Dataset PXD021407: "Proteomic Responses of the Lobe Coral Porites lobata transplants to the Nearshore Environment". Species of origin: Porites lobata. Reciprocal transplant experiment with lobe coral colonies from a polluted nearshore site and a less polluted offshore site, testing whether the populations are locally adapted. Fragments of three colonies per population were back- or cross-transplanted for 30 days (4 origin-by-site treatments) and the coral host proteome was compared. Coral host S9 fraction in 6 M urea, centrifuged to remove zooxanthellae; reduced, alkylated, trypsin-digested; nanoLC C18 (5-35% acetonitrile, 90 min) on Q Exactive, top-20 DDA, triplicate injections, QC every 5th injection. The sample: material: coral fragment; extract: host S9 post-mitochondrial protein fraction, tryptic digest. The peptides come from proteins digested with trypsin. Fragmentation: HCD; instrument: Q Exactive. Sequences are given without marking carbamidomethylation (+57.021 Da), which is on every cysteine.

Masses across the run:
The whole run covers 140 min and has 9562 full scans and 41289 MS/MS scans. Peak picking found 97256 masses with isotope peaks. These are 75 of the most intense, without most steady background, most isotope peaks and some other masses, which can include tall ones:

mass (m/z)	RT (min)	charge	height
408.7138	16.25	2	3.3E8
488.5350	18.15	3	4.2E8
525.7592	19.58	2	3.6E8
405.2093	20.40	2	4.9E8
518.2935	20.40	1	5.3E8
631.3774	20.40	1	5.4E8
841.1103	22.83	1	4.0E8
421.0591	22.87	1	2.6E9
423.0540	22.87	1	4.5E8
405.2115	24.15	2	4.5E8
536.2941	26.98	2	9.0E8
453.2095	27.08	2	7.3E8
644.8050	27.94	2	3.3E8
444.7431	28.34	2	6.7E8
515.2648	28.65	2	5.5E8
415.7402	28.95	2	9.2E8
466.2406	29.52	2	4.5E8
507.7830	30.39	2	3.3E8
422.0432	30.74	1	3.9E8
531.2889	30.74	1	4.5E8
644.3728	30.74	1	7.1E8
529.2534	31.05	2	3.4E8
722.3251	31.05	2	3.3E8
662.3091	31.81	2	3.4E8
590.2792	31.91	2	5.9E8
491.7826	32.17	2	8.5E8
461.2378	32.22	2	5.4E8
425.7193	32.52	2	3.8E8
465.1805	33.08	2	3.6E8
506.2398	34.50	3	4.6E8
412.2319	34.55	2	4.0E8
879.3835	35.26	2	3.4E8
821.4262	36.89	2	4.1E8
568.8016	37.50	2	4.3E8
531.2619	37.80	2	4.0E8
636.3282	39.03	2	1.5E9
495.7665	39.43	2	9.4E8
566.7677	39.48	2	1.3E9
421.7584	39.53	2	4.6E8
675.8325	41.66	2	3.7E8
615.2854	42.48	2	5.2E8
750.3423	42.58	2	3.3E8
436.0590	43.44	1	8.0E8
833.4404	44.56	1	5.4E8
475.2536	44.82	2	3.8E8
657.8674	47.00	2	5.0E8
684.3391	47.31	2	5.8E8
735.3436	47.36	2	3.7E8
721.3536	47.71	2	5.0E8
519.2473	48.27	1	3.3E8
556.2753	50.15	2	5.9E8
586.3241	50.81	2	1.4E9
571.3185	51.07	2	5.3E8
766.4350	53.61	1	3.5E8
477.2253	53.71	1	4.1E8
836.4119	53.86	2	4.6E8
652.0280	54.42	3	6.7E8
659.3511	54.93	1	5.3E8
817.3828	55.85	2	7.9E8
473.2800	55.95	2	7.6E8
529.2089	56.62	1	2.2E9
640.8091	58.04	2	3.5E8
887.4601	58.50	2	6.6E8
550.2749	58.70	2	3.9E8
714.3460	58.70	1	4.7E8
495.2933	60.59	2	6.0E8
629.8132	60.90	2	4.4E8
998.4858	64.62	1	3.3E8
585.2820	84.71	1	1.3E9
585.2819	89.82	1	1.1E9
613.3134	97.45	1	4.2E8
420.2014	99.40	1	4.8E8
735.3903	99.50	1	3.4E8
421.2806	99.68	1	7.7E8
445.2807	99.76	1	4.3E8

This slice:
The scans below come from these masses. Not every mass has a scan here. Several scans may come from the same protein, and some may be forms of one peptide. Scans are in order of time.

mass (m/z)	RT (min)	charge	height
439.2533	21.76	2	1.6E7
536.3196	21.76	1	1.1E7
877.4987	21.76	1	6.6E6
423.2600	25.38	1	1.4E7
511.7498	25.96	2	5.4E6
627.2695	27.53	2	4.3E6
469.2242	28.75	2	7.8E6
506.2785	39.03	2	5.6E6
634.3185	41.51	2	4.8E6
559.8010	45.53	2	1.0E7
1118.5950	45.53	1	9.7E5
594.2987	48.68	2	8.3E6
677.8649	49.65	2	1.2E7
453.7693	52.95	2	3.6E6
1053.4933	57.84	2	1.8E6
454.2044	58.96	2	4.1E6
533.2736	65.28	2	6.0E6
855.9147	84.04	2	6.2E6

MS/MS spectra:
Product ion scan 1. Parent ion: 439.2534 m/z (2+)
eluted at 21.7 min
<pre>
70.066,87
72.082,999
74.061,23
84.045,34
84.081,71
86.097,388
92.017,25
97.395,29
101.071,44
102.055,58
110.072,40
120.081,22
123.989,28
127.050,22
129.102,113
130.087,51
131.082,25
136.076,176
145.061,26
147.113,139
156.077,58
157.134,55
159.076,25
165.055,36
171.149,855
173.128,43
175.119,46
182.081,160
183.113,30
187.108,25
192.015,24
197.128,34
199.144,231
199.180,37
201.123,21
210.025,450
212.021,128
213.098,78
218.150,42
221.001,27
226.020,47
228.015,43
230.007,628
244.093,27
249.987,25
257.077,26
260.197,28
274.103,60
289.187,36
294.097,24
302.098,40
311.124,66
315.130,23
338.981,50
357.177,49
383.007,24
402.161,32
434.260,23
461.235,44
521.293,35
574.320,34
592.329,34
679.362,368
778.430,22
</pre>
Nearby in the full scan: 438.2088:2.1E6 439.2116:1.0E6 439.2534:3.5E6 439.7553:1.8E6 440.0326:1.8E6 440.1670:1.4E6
Identified fragments:
ion	m/z
y1	147.11
y2	260.20
y4	434.26
y5	521.29
y6	592.33
y7	679.36
y8	778.43
b2	199.14
y1-H2O	129.10
y1-NH3	130.09
y6-H2O	574.32
a2	171.15
internal SA-CO	131.08
internal SA	159.08
internal SI-CO	173.13
internal SI-H2O	183.11
internal VS	187.11
internal SI	201.12
imm(V)	72.08
imm(K-NH3)	84.08
imm(L/I)	86.10
Rank 1: VVSASSSIK 0.99
Protein: Tumor protein D54 (PLOB_00011640, A0ABN8QW92)

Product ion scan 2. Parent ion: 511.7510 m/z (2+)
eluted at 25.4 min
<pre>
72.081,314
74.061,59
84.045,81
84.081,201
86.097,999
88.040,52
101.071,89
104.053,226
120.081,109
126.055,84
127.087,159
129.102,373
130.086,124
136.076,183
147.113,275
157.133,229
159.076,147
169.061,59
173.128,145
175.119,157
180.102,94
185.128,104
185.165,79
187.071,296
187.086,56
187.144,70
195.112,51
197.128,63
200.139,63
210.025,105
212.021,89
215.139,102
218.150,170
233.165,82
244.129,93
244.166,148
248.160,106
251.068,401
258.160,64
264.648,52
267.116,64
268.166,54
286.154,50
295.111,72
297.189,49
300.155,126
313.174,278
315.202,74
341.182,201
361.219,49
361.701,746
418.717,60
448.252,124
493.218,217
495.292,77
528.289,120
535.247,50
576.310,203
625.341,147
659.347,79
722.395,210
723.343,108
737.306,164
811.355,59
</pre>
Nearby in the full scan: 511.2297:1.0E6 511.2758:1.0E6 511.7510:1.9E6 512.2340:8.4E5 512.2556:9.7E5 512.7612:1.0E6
Identified fragments:
ion	m/z
y1	175.12
y3	361.22
y4	448.25
y5	576.31
y6	723.34
y7 2+	418.72
b2	187.07
b3	300.16
y6-CH4SO	659.35
b2-H2O	169.06
a1	88.04
a2	159.08
imm(V)	72.08
imm(Q-NH3)	84.05
imm(L/I)	86.10
imm(Q)	101.07
imm(M)	104.05
Rank 1: DALM(ox)QSSVR 0.90
Protein: Peroxidase (PLOB_00004180, A0ABN8QB13)

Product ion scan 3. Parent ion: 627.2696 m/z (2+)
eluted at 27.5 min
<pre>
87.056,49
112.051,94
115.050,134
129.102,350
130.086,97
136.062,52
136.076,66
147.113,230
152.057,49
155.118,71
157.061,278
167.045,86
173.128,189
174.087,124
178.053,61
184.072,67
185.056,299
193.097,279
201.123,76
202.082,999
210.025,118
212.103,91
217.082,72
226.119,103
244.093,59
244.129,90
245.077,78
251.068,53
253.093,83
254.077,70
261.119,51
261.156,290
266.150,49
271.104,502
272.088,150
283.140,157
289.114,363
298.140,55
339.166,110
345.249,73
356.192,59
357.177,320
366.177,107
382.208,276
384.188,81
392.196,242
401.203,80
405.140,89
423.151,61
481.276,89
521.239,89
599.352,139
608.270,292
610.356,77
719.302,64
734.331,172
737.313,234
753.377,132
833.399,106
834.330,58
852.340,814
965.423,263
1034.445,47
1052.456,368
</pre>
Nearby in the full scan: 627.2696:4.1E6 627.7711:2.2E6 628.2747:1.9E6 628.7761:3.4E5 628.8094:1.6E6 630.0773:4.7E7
Identified fragments:
ion	m/z
y1	147.11
y2	261.16
y3	392.20
y4	521.24
y5	608.27
y6	737.31
y7	852.34
y8	965.42
y9	1052.46
b2	202.08
b3	289.11
y1-H2O	129.10
y1-NH3	130.09
y2-NH3	244.13
y6-H2O	719.30
y7-H2O	834.33
y9-H2O	1034.45
b2-H2O	184.07
b2-NH3	185.06
b3-H2O	271.10
b3-NH3	272.09
b4-H2O	384.19
a2	174.09
a3	261.12
internal SL-CO	173.13
internal SL	201.12
internal ES	217.08
internal DE	245.08
imm(N)	87.06
Rank 1: SNSLDESEMNK 0.99
Protein: Tumor protein D54 (PLOB_00011640, A0ABN8QW92)

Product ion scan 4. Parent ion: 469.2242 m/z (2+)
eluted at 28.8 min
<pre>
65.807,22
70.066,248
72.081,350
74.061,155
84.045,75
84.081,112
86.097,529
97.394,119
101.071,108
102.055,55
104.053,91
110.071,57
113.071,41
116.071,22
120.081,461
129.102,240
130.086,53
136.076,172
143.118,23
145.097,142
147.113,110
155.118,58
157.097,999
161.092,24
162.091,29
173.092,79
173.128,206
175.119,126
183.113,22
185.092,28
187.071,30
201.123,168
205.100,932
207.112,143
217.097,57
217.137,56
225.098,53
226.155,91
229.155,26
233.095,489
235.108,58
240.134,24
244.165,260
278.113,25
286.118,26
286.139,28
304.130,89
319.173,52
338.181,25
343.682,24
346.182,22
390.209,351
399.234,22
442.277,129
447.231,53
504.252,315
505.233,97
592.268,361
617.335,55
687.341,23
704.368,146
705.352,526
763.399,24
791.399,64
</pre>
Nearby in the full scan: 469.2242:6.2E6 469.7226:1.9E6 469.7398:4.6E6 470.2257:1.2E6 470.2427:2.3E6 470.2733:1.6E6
Identified fragments:
ion	m/z
y1	175.12
y3	319.17
y4	390.21
y5	505.23
y6	592.27
y7	705.35
b2	233.10
b3	346.18
y7-H2O	687.34
a1	74.06
a2	205.10
imm(L/I)	86.10
imm(M)	104.05
Rank 1: TMLSDAGSR 0.99
Protein: Tumor protein D54 (PLOB_00011640, A0ABN8QW92)

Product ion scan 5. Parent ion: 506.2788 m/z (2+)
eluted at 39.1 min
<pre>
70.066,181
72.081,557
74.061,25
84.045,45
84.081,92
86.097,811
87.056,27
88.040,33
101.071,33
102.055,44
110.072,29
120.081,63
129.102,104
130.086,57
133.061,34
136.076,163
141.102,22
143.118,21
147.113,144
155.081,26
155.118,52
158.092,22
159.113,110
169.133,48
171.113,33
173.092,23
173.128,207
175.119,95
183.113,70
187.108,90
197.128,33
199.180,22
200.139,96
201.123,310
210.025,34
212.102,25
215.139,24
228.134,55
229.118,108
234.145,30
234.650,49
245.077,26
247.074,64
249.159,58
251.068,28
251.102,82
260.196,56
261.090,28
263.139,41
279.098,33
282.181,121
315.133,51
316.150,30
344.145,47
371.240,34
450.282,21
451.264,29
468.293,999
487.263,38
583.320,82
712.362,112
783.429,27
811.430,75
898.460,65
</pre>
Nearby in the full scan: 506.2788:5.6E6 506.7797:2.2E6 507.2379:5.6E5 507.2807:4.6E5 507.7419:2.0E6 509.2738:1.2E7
Identified fragments:
ion	m/z
y1	175.12
y3	371.24
y4	468.29
y4 2+	234.65
y5	583.32
y6	712.36
y7	811.43
y8	898.46
b2	201.12
y1-NH3	158.09
y4-H2O	450.28
y4-NH3	451.26
b2-H2O	183.11
b3-H2O	282.18
a2	173.13
internal SV-CO	159.11
internal PV-CO	169.13
internal SV	187.11
internal PV	197.13
internal VE	229.12
internal ED	245.08
internal SVE	316.15
internal VED	344.15
imm(P)	70.07
imm(V)	72.08
imm(E-H2O)	84.05
imm(L/I)	86.10
imm(D)	88.04
imm(E)	102.06
Rank 1: LSVEDPPVR 0.99
Protein: Electron transfer flavoprotein subunit beta (PLOB_00006066, A0ABN8QGD8)

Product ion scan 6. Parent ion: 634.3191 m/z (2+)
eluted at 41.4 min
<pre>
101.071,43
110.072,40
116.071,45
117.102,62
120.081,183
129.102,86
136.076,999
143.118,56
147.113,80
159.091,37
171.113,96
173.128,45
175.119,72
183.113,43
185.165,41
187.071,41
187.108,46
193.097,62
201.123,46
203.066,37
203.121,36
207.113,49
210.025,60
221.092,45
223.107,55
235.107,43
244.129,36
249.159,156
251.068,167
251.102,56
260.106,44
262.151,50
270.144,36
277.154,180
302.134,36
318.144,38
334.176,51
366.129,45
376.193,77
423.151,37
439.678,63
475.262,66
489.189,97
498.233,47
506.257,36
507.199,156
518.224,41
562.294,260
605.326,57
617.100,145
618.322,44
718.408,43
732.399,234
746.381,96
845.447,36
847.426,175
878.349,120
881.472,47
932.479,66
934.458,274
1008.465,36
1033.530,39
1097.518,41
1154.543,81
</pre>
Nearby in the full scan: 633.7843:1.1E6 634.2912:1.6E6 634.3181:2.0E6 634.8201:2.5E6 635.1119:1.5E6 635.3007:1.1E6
Identified fragments:
ion	m/z
y1	175.12
y2	262.15
y5	618.32
y6	746.38
y7	845.45
y8	932.48
y9	1033.53
b2	235.11
b3-H2O	318.14
a2	207.11
imm(Q)	101.07
imm(F)	120.08
Rank 1: FSTSVQENLSR 0.90
Protein: Peroxidase (PLOB_00004180, A0ABN8QB13)

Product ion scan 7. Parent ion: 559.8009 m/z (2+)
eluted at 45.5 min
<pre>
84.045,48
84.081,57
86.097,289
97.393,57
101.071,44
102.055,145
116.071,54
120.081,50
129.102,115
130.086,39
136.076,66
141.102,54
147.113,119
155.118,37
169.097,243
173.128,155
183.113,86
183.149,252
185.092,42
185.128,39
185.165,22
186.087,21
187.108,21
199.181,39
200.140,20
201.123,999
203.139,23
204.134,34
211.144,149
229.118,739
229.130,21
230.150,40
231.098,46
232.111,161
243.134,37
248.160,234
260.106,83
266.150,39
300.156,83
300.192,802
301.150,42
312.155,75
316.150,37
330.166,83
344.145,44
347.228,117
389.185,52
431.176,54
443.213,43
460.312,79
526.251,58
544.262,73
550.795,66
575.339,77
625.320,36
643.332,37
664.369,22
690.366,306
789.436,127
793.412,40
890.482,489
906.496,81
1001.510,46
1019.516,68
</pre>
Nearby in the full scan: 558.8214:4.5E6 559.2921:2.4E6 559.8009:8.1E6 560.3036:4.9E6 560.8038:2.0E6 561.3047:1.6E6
Identified fragments:
ion	m/z
y1	147.11
y2	248.16
y3	347.23
y4	460.31
y5	575.34
y6	690.37
y7	789.44
y8	890.48
y9	1019.52
b2	229.12
b3	330.17
b5	544.26
y1-H2O	129.10
y1-NH3	130.09
y2-H2O	230.15
y9-H2O	1001.51
b3-H2O	312.16
b5-H2O	526.25
a2	201.12
precursor-H2O 2+	550.80
internal ET	231.10
internal TVD	316.15
internal DDL	344.15
internal TVDD	431.18
internal VDDL	443.21
imm(E-H2O)	84.05
imm(K-NH3)	84.08
imm(L/I)	86.10
imm(E)	102.06
Rank 1: VETVDDLVTK 0.99
Protein: Electron transfer flavoprotein subunit beta (PLOB_00006066, A0ABN8QGD8)

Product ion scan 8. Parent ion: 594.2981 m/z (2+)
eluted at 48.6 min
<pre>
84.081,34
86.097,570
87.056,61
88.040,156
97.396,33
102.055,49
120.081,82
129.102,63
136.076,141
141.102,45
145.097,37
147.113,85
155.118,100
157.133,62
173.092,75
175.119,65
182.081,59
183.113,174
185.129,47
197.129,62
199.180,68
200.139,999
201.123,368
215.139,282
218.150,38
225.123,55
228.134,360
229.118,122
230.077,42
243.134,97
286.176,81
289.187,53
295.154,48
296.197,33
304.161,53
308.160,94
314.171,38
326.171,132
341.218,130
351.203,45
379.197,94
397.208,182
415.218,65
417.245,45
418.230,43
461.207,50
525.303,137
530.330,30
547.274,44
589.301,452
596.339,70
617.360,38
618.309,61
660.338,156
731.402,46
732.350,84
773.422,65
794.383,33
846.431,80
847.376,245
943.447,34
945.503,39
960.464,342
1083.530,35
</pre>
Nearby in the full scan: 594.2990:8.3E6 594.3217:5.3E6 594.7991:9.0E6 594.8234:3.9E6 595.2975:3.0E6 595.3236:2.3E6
Identified fragments:
ion	m/z
y1	147.11
y2	218.15
y3	289.19
y4	418.23
y5	547.27
y6	618.31
y7	732.35
y8	847.38
y9	960.46
b2	228.13
b3	341.22
y1-H2O	129.10
y2-NH3	201.12
a1	87.06
a2	200.14
internal ID	229.12
internal DN	230.08
imm(K-NH3)	84.08
imm(L/I)	86.10
imm(D)	88.04
imm(E)	102.06
Rank 1: NLIDNAEEAAK 0.99
Protein: BACK domain-containing protein (PLOB_00017141, A0ABN8RBY2)
Probable second peptide in the scan: EITALAPPTM(ox)K, charge 2, m/z 594.32; its peaks: b2 243.13, b4 415.22, y5 589.30, y6 660.34, y7 773.42, y9 945.50

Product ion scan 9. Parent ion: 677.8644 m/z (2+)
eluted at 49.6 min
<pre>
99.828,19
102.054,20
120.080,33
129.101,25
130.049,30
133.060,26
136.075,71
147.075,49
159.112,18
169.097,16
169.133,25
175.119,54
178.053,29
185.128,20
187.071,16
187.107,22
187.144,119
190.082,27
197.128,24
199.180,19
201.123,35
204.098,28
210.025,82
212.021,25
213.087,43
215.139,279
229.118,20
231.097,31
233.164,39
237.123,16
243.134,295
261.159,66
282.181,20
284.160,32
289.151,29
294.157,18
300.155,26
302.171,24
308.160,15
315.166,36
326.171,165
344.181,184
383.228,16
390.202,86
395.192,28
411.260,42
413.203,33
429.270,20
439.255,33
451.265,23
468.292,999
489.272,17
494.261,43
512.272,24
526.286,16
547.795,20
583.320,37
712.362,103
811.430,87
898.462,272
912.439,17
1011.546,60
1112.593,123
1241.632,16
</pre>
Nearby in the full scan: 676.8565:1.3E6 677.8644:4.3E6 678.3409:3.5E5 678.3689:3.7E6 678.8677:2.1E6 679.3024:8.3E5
Compared with scan 5, this peptide measures about 343.17 Da heavier. The peaks in common include that scan's y1, y4, y5, y6, y7 and y8.
Identified fragments:
ion	m/z
y1	175.12
y4	468.29
y5	583.32
y6	712.36
y7	811.43
y8	898.46
y9	1011.55
y10	1112.59
y11	1241.63
b2	243.13
b3	344.18
y4-NH3	451.27
y10-H2O 2+	547.80
b3-H2O	326.17
b4-H2O	439.26
b5-H2O	526.29
a2	215.14
internal SV-CO	159.11
internal SV-H2O	169.10
internal PV-CO	169.13
internal SV	187.11
internal PV	197.13
internal LS	201.12
internal DP	213.09
internal VE	229.12
internal ET	231.10
internal TLS-H2O	284.16
internal TLS	302.17
imm(E)	102.05
Rank 1: IETLSVEDPPVR 0.99
Protein: Electron transfer flavoprotein subunit beta (PLOB_00006066, A0ABN8QGD8)

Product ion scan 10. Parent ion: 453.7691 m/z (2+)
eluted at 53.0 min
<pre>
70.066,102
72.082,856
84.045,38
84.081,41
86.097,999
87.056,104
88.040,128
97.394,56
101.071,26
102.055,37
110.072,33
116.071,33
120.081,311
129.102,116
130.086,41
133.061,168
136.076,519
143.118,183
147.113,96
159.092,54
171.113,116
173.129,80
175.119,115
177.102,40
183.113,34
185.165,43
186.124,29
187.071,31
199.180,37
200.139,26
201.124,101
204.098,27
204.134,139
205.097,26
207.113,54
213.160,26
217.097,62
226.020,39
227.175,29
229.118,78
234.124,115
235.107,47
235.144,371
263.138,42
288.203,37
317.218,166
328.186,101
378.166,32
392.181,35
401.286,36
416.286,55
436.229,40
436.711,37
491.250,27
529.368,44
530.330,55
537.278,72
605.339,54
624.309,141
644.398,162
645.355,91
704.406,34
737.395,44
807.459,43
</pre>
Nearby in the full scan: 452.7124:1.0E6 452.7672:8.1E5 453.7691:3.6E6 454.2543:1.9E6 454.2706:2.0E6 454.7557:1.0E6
Identified fragments:
ion	m/z
y1	147.11
y2	204.13
y3	317.22
y4	416.29
y5	529.37
y6	644.40
y7	807.46
b2	263.14
b3	378.17
b4	491.25
y1-H2O	129.10
y1-NH3	130.09
y2-H2O	186.12
a2	235.14
internal LG-CO	143.12
internal LG	171.11
internal LV-CO	185.17
internal DL-CO	201.12
internal LV	213.16
internal DL	229.12
internal DLV	328.19
internal YDL	392.18
imm(V)	72.08
imm(K-NH3)	84.08
imm(L/I)	86.10
imm(D)	88.04
imm(Y)	136.08
Rank 1: VYDLVLGK 0.99
Protein: NIPSNAP domain-containing protein (PLOB_00043321, A0ABN8PJP7)

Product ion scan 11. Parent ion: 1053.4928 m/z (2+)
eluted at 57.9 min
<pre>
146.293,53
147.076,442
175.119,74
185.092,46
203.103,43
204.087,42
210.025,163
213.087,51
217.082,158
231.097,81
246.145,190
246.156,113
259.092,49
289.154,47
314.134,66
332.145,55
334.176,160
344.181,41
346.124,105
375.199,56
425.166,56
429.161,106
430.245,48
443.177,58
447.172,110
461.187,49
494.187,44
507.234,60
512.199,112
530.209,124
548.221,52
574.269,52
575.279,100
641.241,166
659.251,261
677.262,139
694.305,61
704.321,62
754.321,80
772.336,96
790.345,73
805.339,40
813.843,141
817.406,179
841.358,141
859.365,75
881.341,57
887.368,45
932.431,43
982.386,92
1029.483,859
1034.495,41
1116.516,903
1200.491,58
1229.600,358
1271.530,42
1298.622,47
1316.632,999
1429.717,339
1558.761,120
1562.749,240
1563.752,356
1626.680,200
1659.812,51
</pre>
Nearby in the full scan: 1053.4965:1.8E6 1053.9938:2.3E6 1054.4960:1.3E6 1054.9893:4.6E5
Identified fragments:
ion	m/z
y1	175.12
y2	246.16
y3	375.20
y5	575.28
y6	704.32
y7	817.41
y8	932.43
y9	1029.48
y10	1116.52
y11	1229.60
y12	1316.63
y13	1429.72
y14	1558.76
y15	1659.81
b2	217.08
b3	346.12
b4	447.17
b5	548.22
b6	677.26
b7	790.35
y12-H2O	1298.62
b4-H2O	429.16
b5-H2O	530.21
b6-H2O	659.25
b7-H2O	772.34
b8-H2O	859.37
internal SP	185.09
internal TT	203.10
internal PD	213.09
internal ET	231.10
internal EE	259.09
internal ETT-H2O	314.13
internal ETT	332.15
internal TEI	344.18
internal EETT	461.19
Rank 1: SEETTEISLSPDLEAEEAR 0.99
Protein: Tumor protein D54 (PLOB_00011640, A0ABN8QW92)

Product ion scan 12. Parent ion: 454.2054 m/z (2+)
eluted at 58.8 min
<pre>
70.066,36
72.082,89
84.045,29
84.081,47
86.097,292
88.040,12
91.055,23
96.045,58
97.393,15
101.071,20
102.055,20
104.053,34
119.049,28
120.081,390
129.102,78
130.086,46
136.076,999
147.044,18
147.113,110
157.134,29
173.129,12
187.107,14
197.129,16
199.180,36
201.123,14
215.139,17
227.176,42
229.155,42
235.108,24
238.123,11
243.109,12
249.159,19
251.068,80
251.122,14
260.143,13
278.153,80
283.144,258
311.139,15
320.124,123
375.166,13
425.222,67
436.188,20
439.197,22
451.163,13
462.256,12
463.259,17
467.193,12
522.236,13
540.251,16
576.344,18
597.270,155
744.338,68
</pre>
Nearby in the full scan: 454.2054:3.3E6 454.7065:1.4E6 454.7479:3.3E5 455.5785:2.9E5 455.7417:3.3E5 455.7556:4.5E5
Identified fragments:
ion	m/z
y1	147.11
y2	278.15
y3	425.22
y4	540.25
y5	597.27
y6	744.34
b2	311.14
y1-H2O	129.10
y1-NH3	130.09
y2-H2O	260.14
y4-H2O	522.24
a2	283.14
internal FGD	320.12
internal GDFM	451.16
internal FGDF	467.19
imm(K-NH3)	84.08
imm(D)	88.04
imm(M)	104.05
imm(F)	120.08
imm(Y)	136.08
Rank 1: YFGDFMK 0.99
Protein: NIPSNAP domain-containing protein (PLOB_00043321, A0ABN8PJP7)

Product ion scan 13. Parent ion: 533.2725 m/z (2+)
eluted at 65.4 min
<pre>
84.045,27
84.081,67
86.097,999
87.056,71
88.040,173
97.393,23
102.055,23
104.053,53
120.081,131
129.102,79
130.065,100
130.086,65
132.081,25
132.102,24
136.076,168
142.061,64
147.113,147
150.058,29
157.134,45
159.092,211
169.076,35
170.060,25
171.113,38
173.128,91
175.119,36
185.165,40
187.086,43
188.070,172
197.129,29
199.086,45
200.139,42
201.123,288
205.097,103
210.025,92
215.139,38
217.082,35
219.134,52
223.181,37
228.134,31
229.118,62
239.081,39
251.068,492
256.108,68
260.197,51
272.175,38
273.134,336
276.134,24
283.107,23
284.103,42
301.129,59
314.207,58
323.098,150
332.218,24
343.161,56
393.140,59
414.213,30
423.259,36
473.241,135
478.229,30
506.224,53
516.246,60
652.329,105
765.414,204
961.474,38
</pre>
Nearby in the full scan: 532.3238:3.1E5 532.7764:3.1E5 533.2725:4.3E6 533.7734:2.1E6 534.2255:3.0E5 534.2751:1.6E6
Identified fragments:
ion	m/z
y1	147.11
y2	260.20
y3	423.26
y5	652.33
y6	765.41
b2	301.13
b3	414.21
y1-H2O	129.10
y1-NH3	130.09
b2-NH3	284.10
a1	87.06
a2	273.13
internal IN-CO	200.14
internal IN	228.13
internal IND	343.16
internal NDY	393.14
internal INDY	506.22
imm(K-NH3)	84.08
imm(L/I)	86.10
imm(D)	88.04
imm(Y)	136.08
imm(W)	159.09
Rank 1: NWINDYIK 0.98
Protein: NIPSNAP domain-containing protein (PLOB_00043321, A0ABN8PJP7)

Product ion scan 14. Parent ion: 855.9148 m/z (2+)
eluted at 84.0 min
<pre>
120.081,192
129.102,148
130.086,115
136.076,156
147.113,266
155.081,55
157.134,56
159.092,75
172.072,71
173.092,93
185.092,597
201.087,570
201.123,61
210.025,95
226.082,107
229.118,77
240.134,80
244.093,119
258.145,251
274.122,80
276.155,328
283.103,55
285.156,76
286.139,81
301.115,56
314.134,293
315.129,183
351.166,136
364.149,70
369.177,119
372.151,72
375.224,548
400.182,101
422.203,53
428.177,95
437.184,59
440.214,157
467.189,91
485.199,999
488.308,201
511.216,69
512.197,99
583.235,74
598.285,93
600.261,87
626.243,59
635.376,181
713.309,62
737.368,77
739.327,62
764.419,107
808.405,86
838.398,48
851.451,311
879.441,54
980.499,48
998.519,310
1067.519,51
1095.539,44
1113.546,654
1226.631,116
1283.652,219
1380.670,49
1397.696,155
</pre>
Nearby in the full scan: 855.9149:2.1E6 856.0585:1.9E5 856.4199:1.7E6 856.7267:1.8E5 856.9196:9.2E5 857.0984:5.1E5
Identified fragments:
ion	m/z
y1	147.11
y2	276.16
y3	375.22
y4	488.31
y5	635.38
y6	764.42
y7	851.45
y8	998.52
y9	1113.55
y10	1226.63
y11	1283.65
y12	1397.70
b2	185.09
b3	314.13
b4	428.18
b5	485.20
b6	598.29
b7	713.31
y1-H2O	129.10
y1-NH3	130.09
y2-H2O	258.15
y9-H2O	1095.54
y12-NH3	1380.67
b5-H2O	467.19
a3	286.14
a4	400.18
internal NG	172.07
internal AE-CO	173.09
internal AE	201.09
internal LD-CO	201.12
internal EN-H2O	226.08
internal LD	229.12
internal EN	244.09
internal ENG-H2O	283.10
internal NGL	285.16
internal ENG	301.12
internal AEN	315.13
internal FSE	364.15
internal AENG	372.15
internal FSEF	511.22
imm(F)	120.08
Rank 1: (ac)-AAENGLDFSEFIVEK 0.99
Protein: Tumor protein D54 (PLOB_00011640, A0ABN8QW92)

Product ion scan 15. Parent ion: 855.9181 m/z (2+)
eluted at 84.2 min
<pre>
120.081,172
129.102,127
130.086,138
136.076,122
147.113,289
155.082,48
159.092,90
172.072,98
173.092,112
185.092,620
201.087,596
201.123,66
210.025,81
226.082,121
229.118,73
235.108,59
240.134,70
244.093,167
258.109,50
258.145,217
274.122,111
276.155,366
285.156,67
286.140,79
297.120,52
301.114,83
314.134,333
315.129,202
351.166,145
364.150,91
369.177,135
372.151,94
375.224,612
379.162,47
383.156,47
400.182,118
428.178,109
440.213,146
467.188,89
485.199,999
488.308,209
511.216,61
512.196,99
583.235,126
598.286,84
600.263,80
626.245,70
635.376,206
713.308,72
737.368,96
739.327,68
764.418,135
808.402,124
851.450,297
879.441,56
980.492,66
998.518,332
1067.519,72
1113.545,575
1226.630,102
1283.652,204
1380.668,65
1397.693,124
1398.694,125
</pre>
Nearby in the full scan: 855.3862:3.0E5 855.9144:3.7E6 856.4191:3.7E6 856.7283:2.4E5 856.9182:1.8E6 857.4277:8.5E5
Same precursor as scan 14 and at about the same time. The peaks in common include scan 14's y5, y6, y7, y8, y9, y10, y11 and y12.
Identified fragments:
ion	m/z
y1	147.11
y2	276.16
y3	375.22
y4	488.31
y5	635.38
y6	764.42
y7	851.45
y8	998.52
y9	1113.55
y10	1226.63
y11	1283.65
y12	1397.69
b2	185.09
b3	314.13
b4	428.18
b5	485.20
b6	598.29
b7	713.31
y1-H2O	129.10
y1-NH3	130.09
y2-H2O	258.15
y12-NH3	1380.67
b5-H2O	467.19
a3	286.14
a4	400.18
internal NG	172.07
internal AE-CO	173.09
internal AE	201.09
internal LD-CO	201.12
internal EN-H2O	226.08
internal LD	229.12
internal FS	235.11
internal EN	244.09
internal NGL	285.16
internal AEN-H2O	297.12
internal ENG	301.11
internal AEN	315.13
internal FSE	364.15
internal AENG	372.15
internal FSEF	511.22
imm(F)	120.08
y12 iso1	1398.69
Rank 1: (ac)-AAENGLDFSEFIVEK 0.99
Protein: Tumor protein D54 (PLOB_00011640, A0ABN8QW92)

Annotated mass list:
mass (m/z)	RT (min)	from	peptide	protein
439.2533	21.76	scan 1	VVSASSSIK	Tumor protein D54 (A0ABN8QW92)
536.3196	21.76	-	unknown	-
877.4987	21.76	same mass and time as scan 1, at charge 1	VVSASSSIK	Tumor protein D54 (A0ABN8QW92)
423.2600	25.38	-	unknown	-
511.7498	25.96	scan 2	DALM(ox)QSSVR	Peroxidase (A0ABN8QB13)
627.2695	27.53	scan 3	SNSLDESEMNK	Tumor protein D54 (A0ABN8QW92)
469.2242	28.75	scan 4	TMLSDAGSR	Tumor protein D54 (A0ABN8QW92)
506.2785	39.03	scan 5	LSVEDPPVR	Electron transfer flavoprotein subunit beta (A0ABN8QGD8)
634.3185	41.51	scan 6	FSTSVQENLSR	Peroxidase (A0ABN8QB13)
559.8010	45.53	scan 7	VETVDDLVTK	Electron transfer flavoprotein subunit beta (A0ABN8QGD8)
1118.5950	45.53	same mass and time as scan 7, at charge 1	VETVDDLVTK	Electron transfer flavoprotein subunit beta (A0ABN8QGD8)
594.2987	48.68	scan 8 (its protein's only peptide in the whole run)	NLIDNAEEAAK	BACK domain-containing protein (A0ABN8RBY2) (rests on one peptide)
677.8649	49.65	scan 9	IETLSVEDPPVR	Electron transfer flavoprotein subunit beta (A0ABN8QGD8)
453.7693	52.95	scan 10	VYDLVLGK	NIPSNAP domain-containing protein (A0ABN8PJP7)
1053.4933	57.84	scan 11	SEETTEISLSPDLEAEEAR	Tumor protein D54 (A0ABN8QW92)
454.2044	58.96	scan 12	YFGDFMK	NIPSNAP domain-containing protein (A0ABN8PJP7)
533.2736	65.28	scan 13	NWINDYIK	NIPSNAP domain-containing protein (A0ABN8PJP7)
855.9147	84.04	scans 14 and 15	(ac)-AAENGLDFSEFIVEK	Tumor protein D54 (A0ABN8QW92)

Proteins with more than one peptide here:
- Scans 1, 3, 4, 11, 14 and 15: 5 peptides of Tumor protein D54 (PLOB_00011640, A0ABN8QW92). These scans cover residues 2-16, 26-44, 137-145, 177-185 and 193-203 of its 220 residues.
- Scans 2 and 6: 2 peptides of Peroxidase (PLOB_00004180, A0ABN8QB13). These scans cover residues 804-812 and 1411-1421 of its 1617 residues.
- Scans 5, 7 and 9: 3 peptides of Electron transfer flavoprotein subunit beta (PLOB_00006066, A0ABN8QGD8). These scans cover residues 222-233 and 239-248 of its 255 residues.
- Scans 10, 12 and 13: 3 peptides of NIPSNAP domain-containing protein (PLOB_00043321, A0ABN8PJP7). These scans cover residues 120-127, 163-170 and 282-288 of its 480 residues.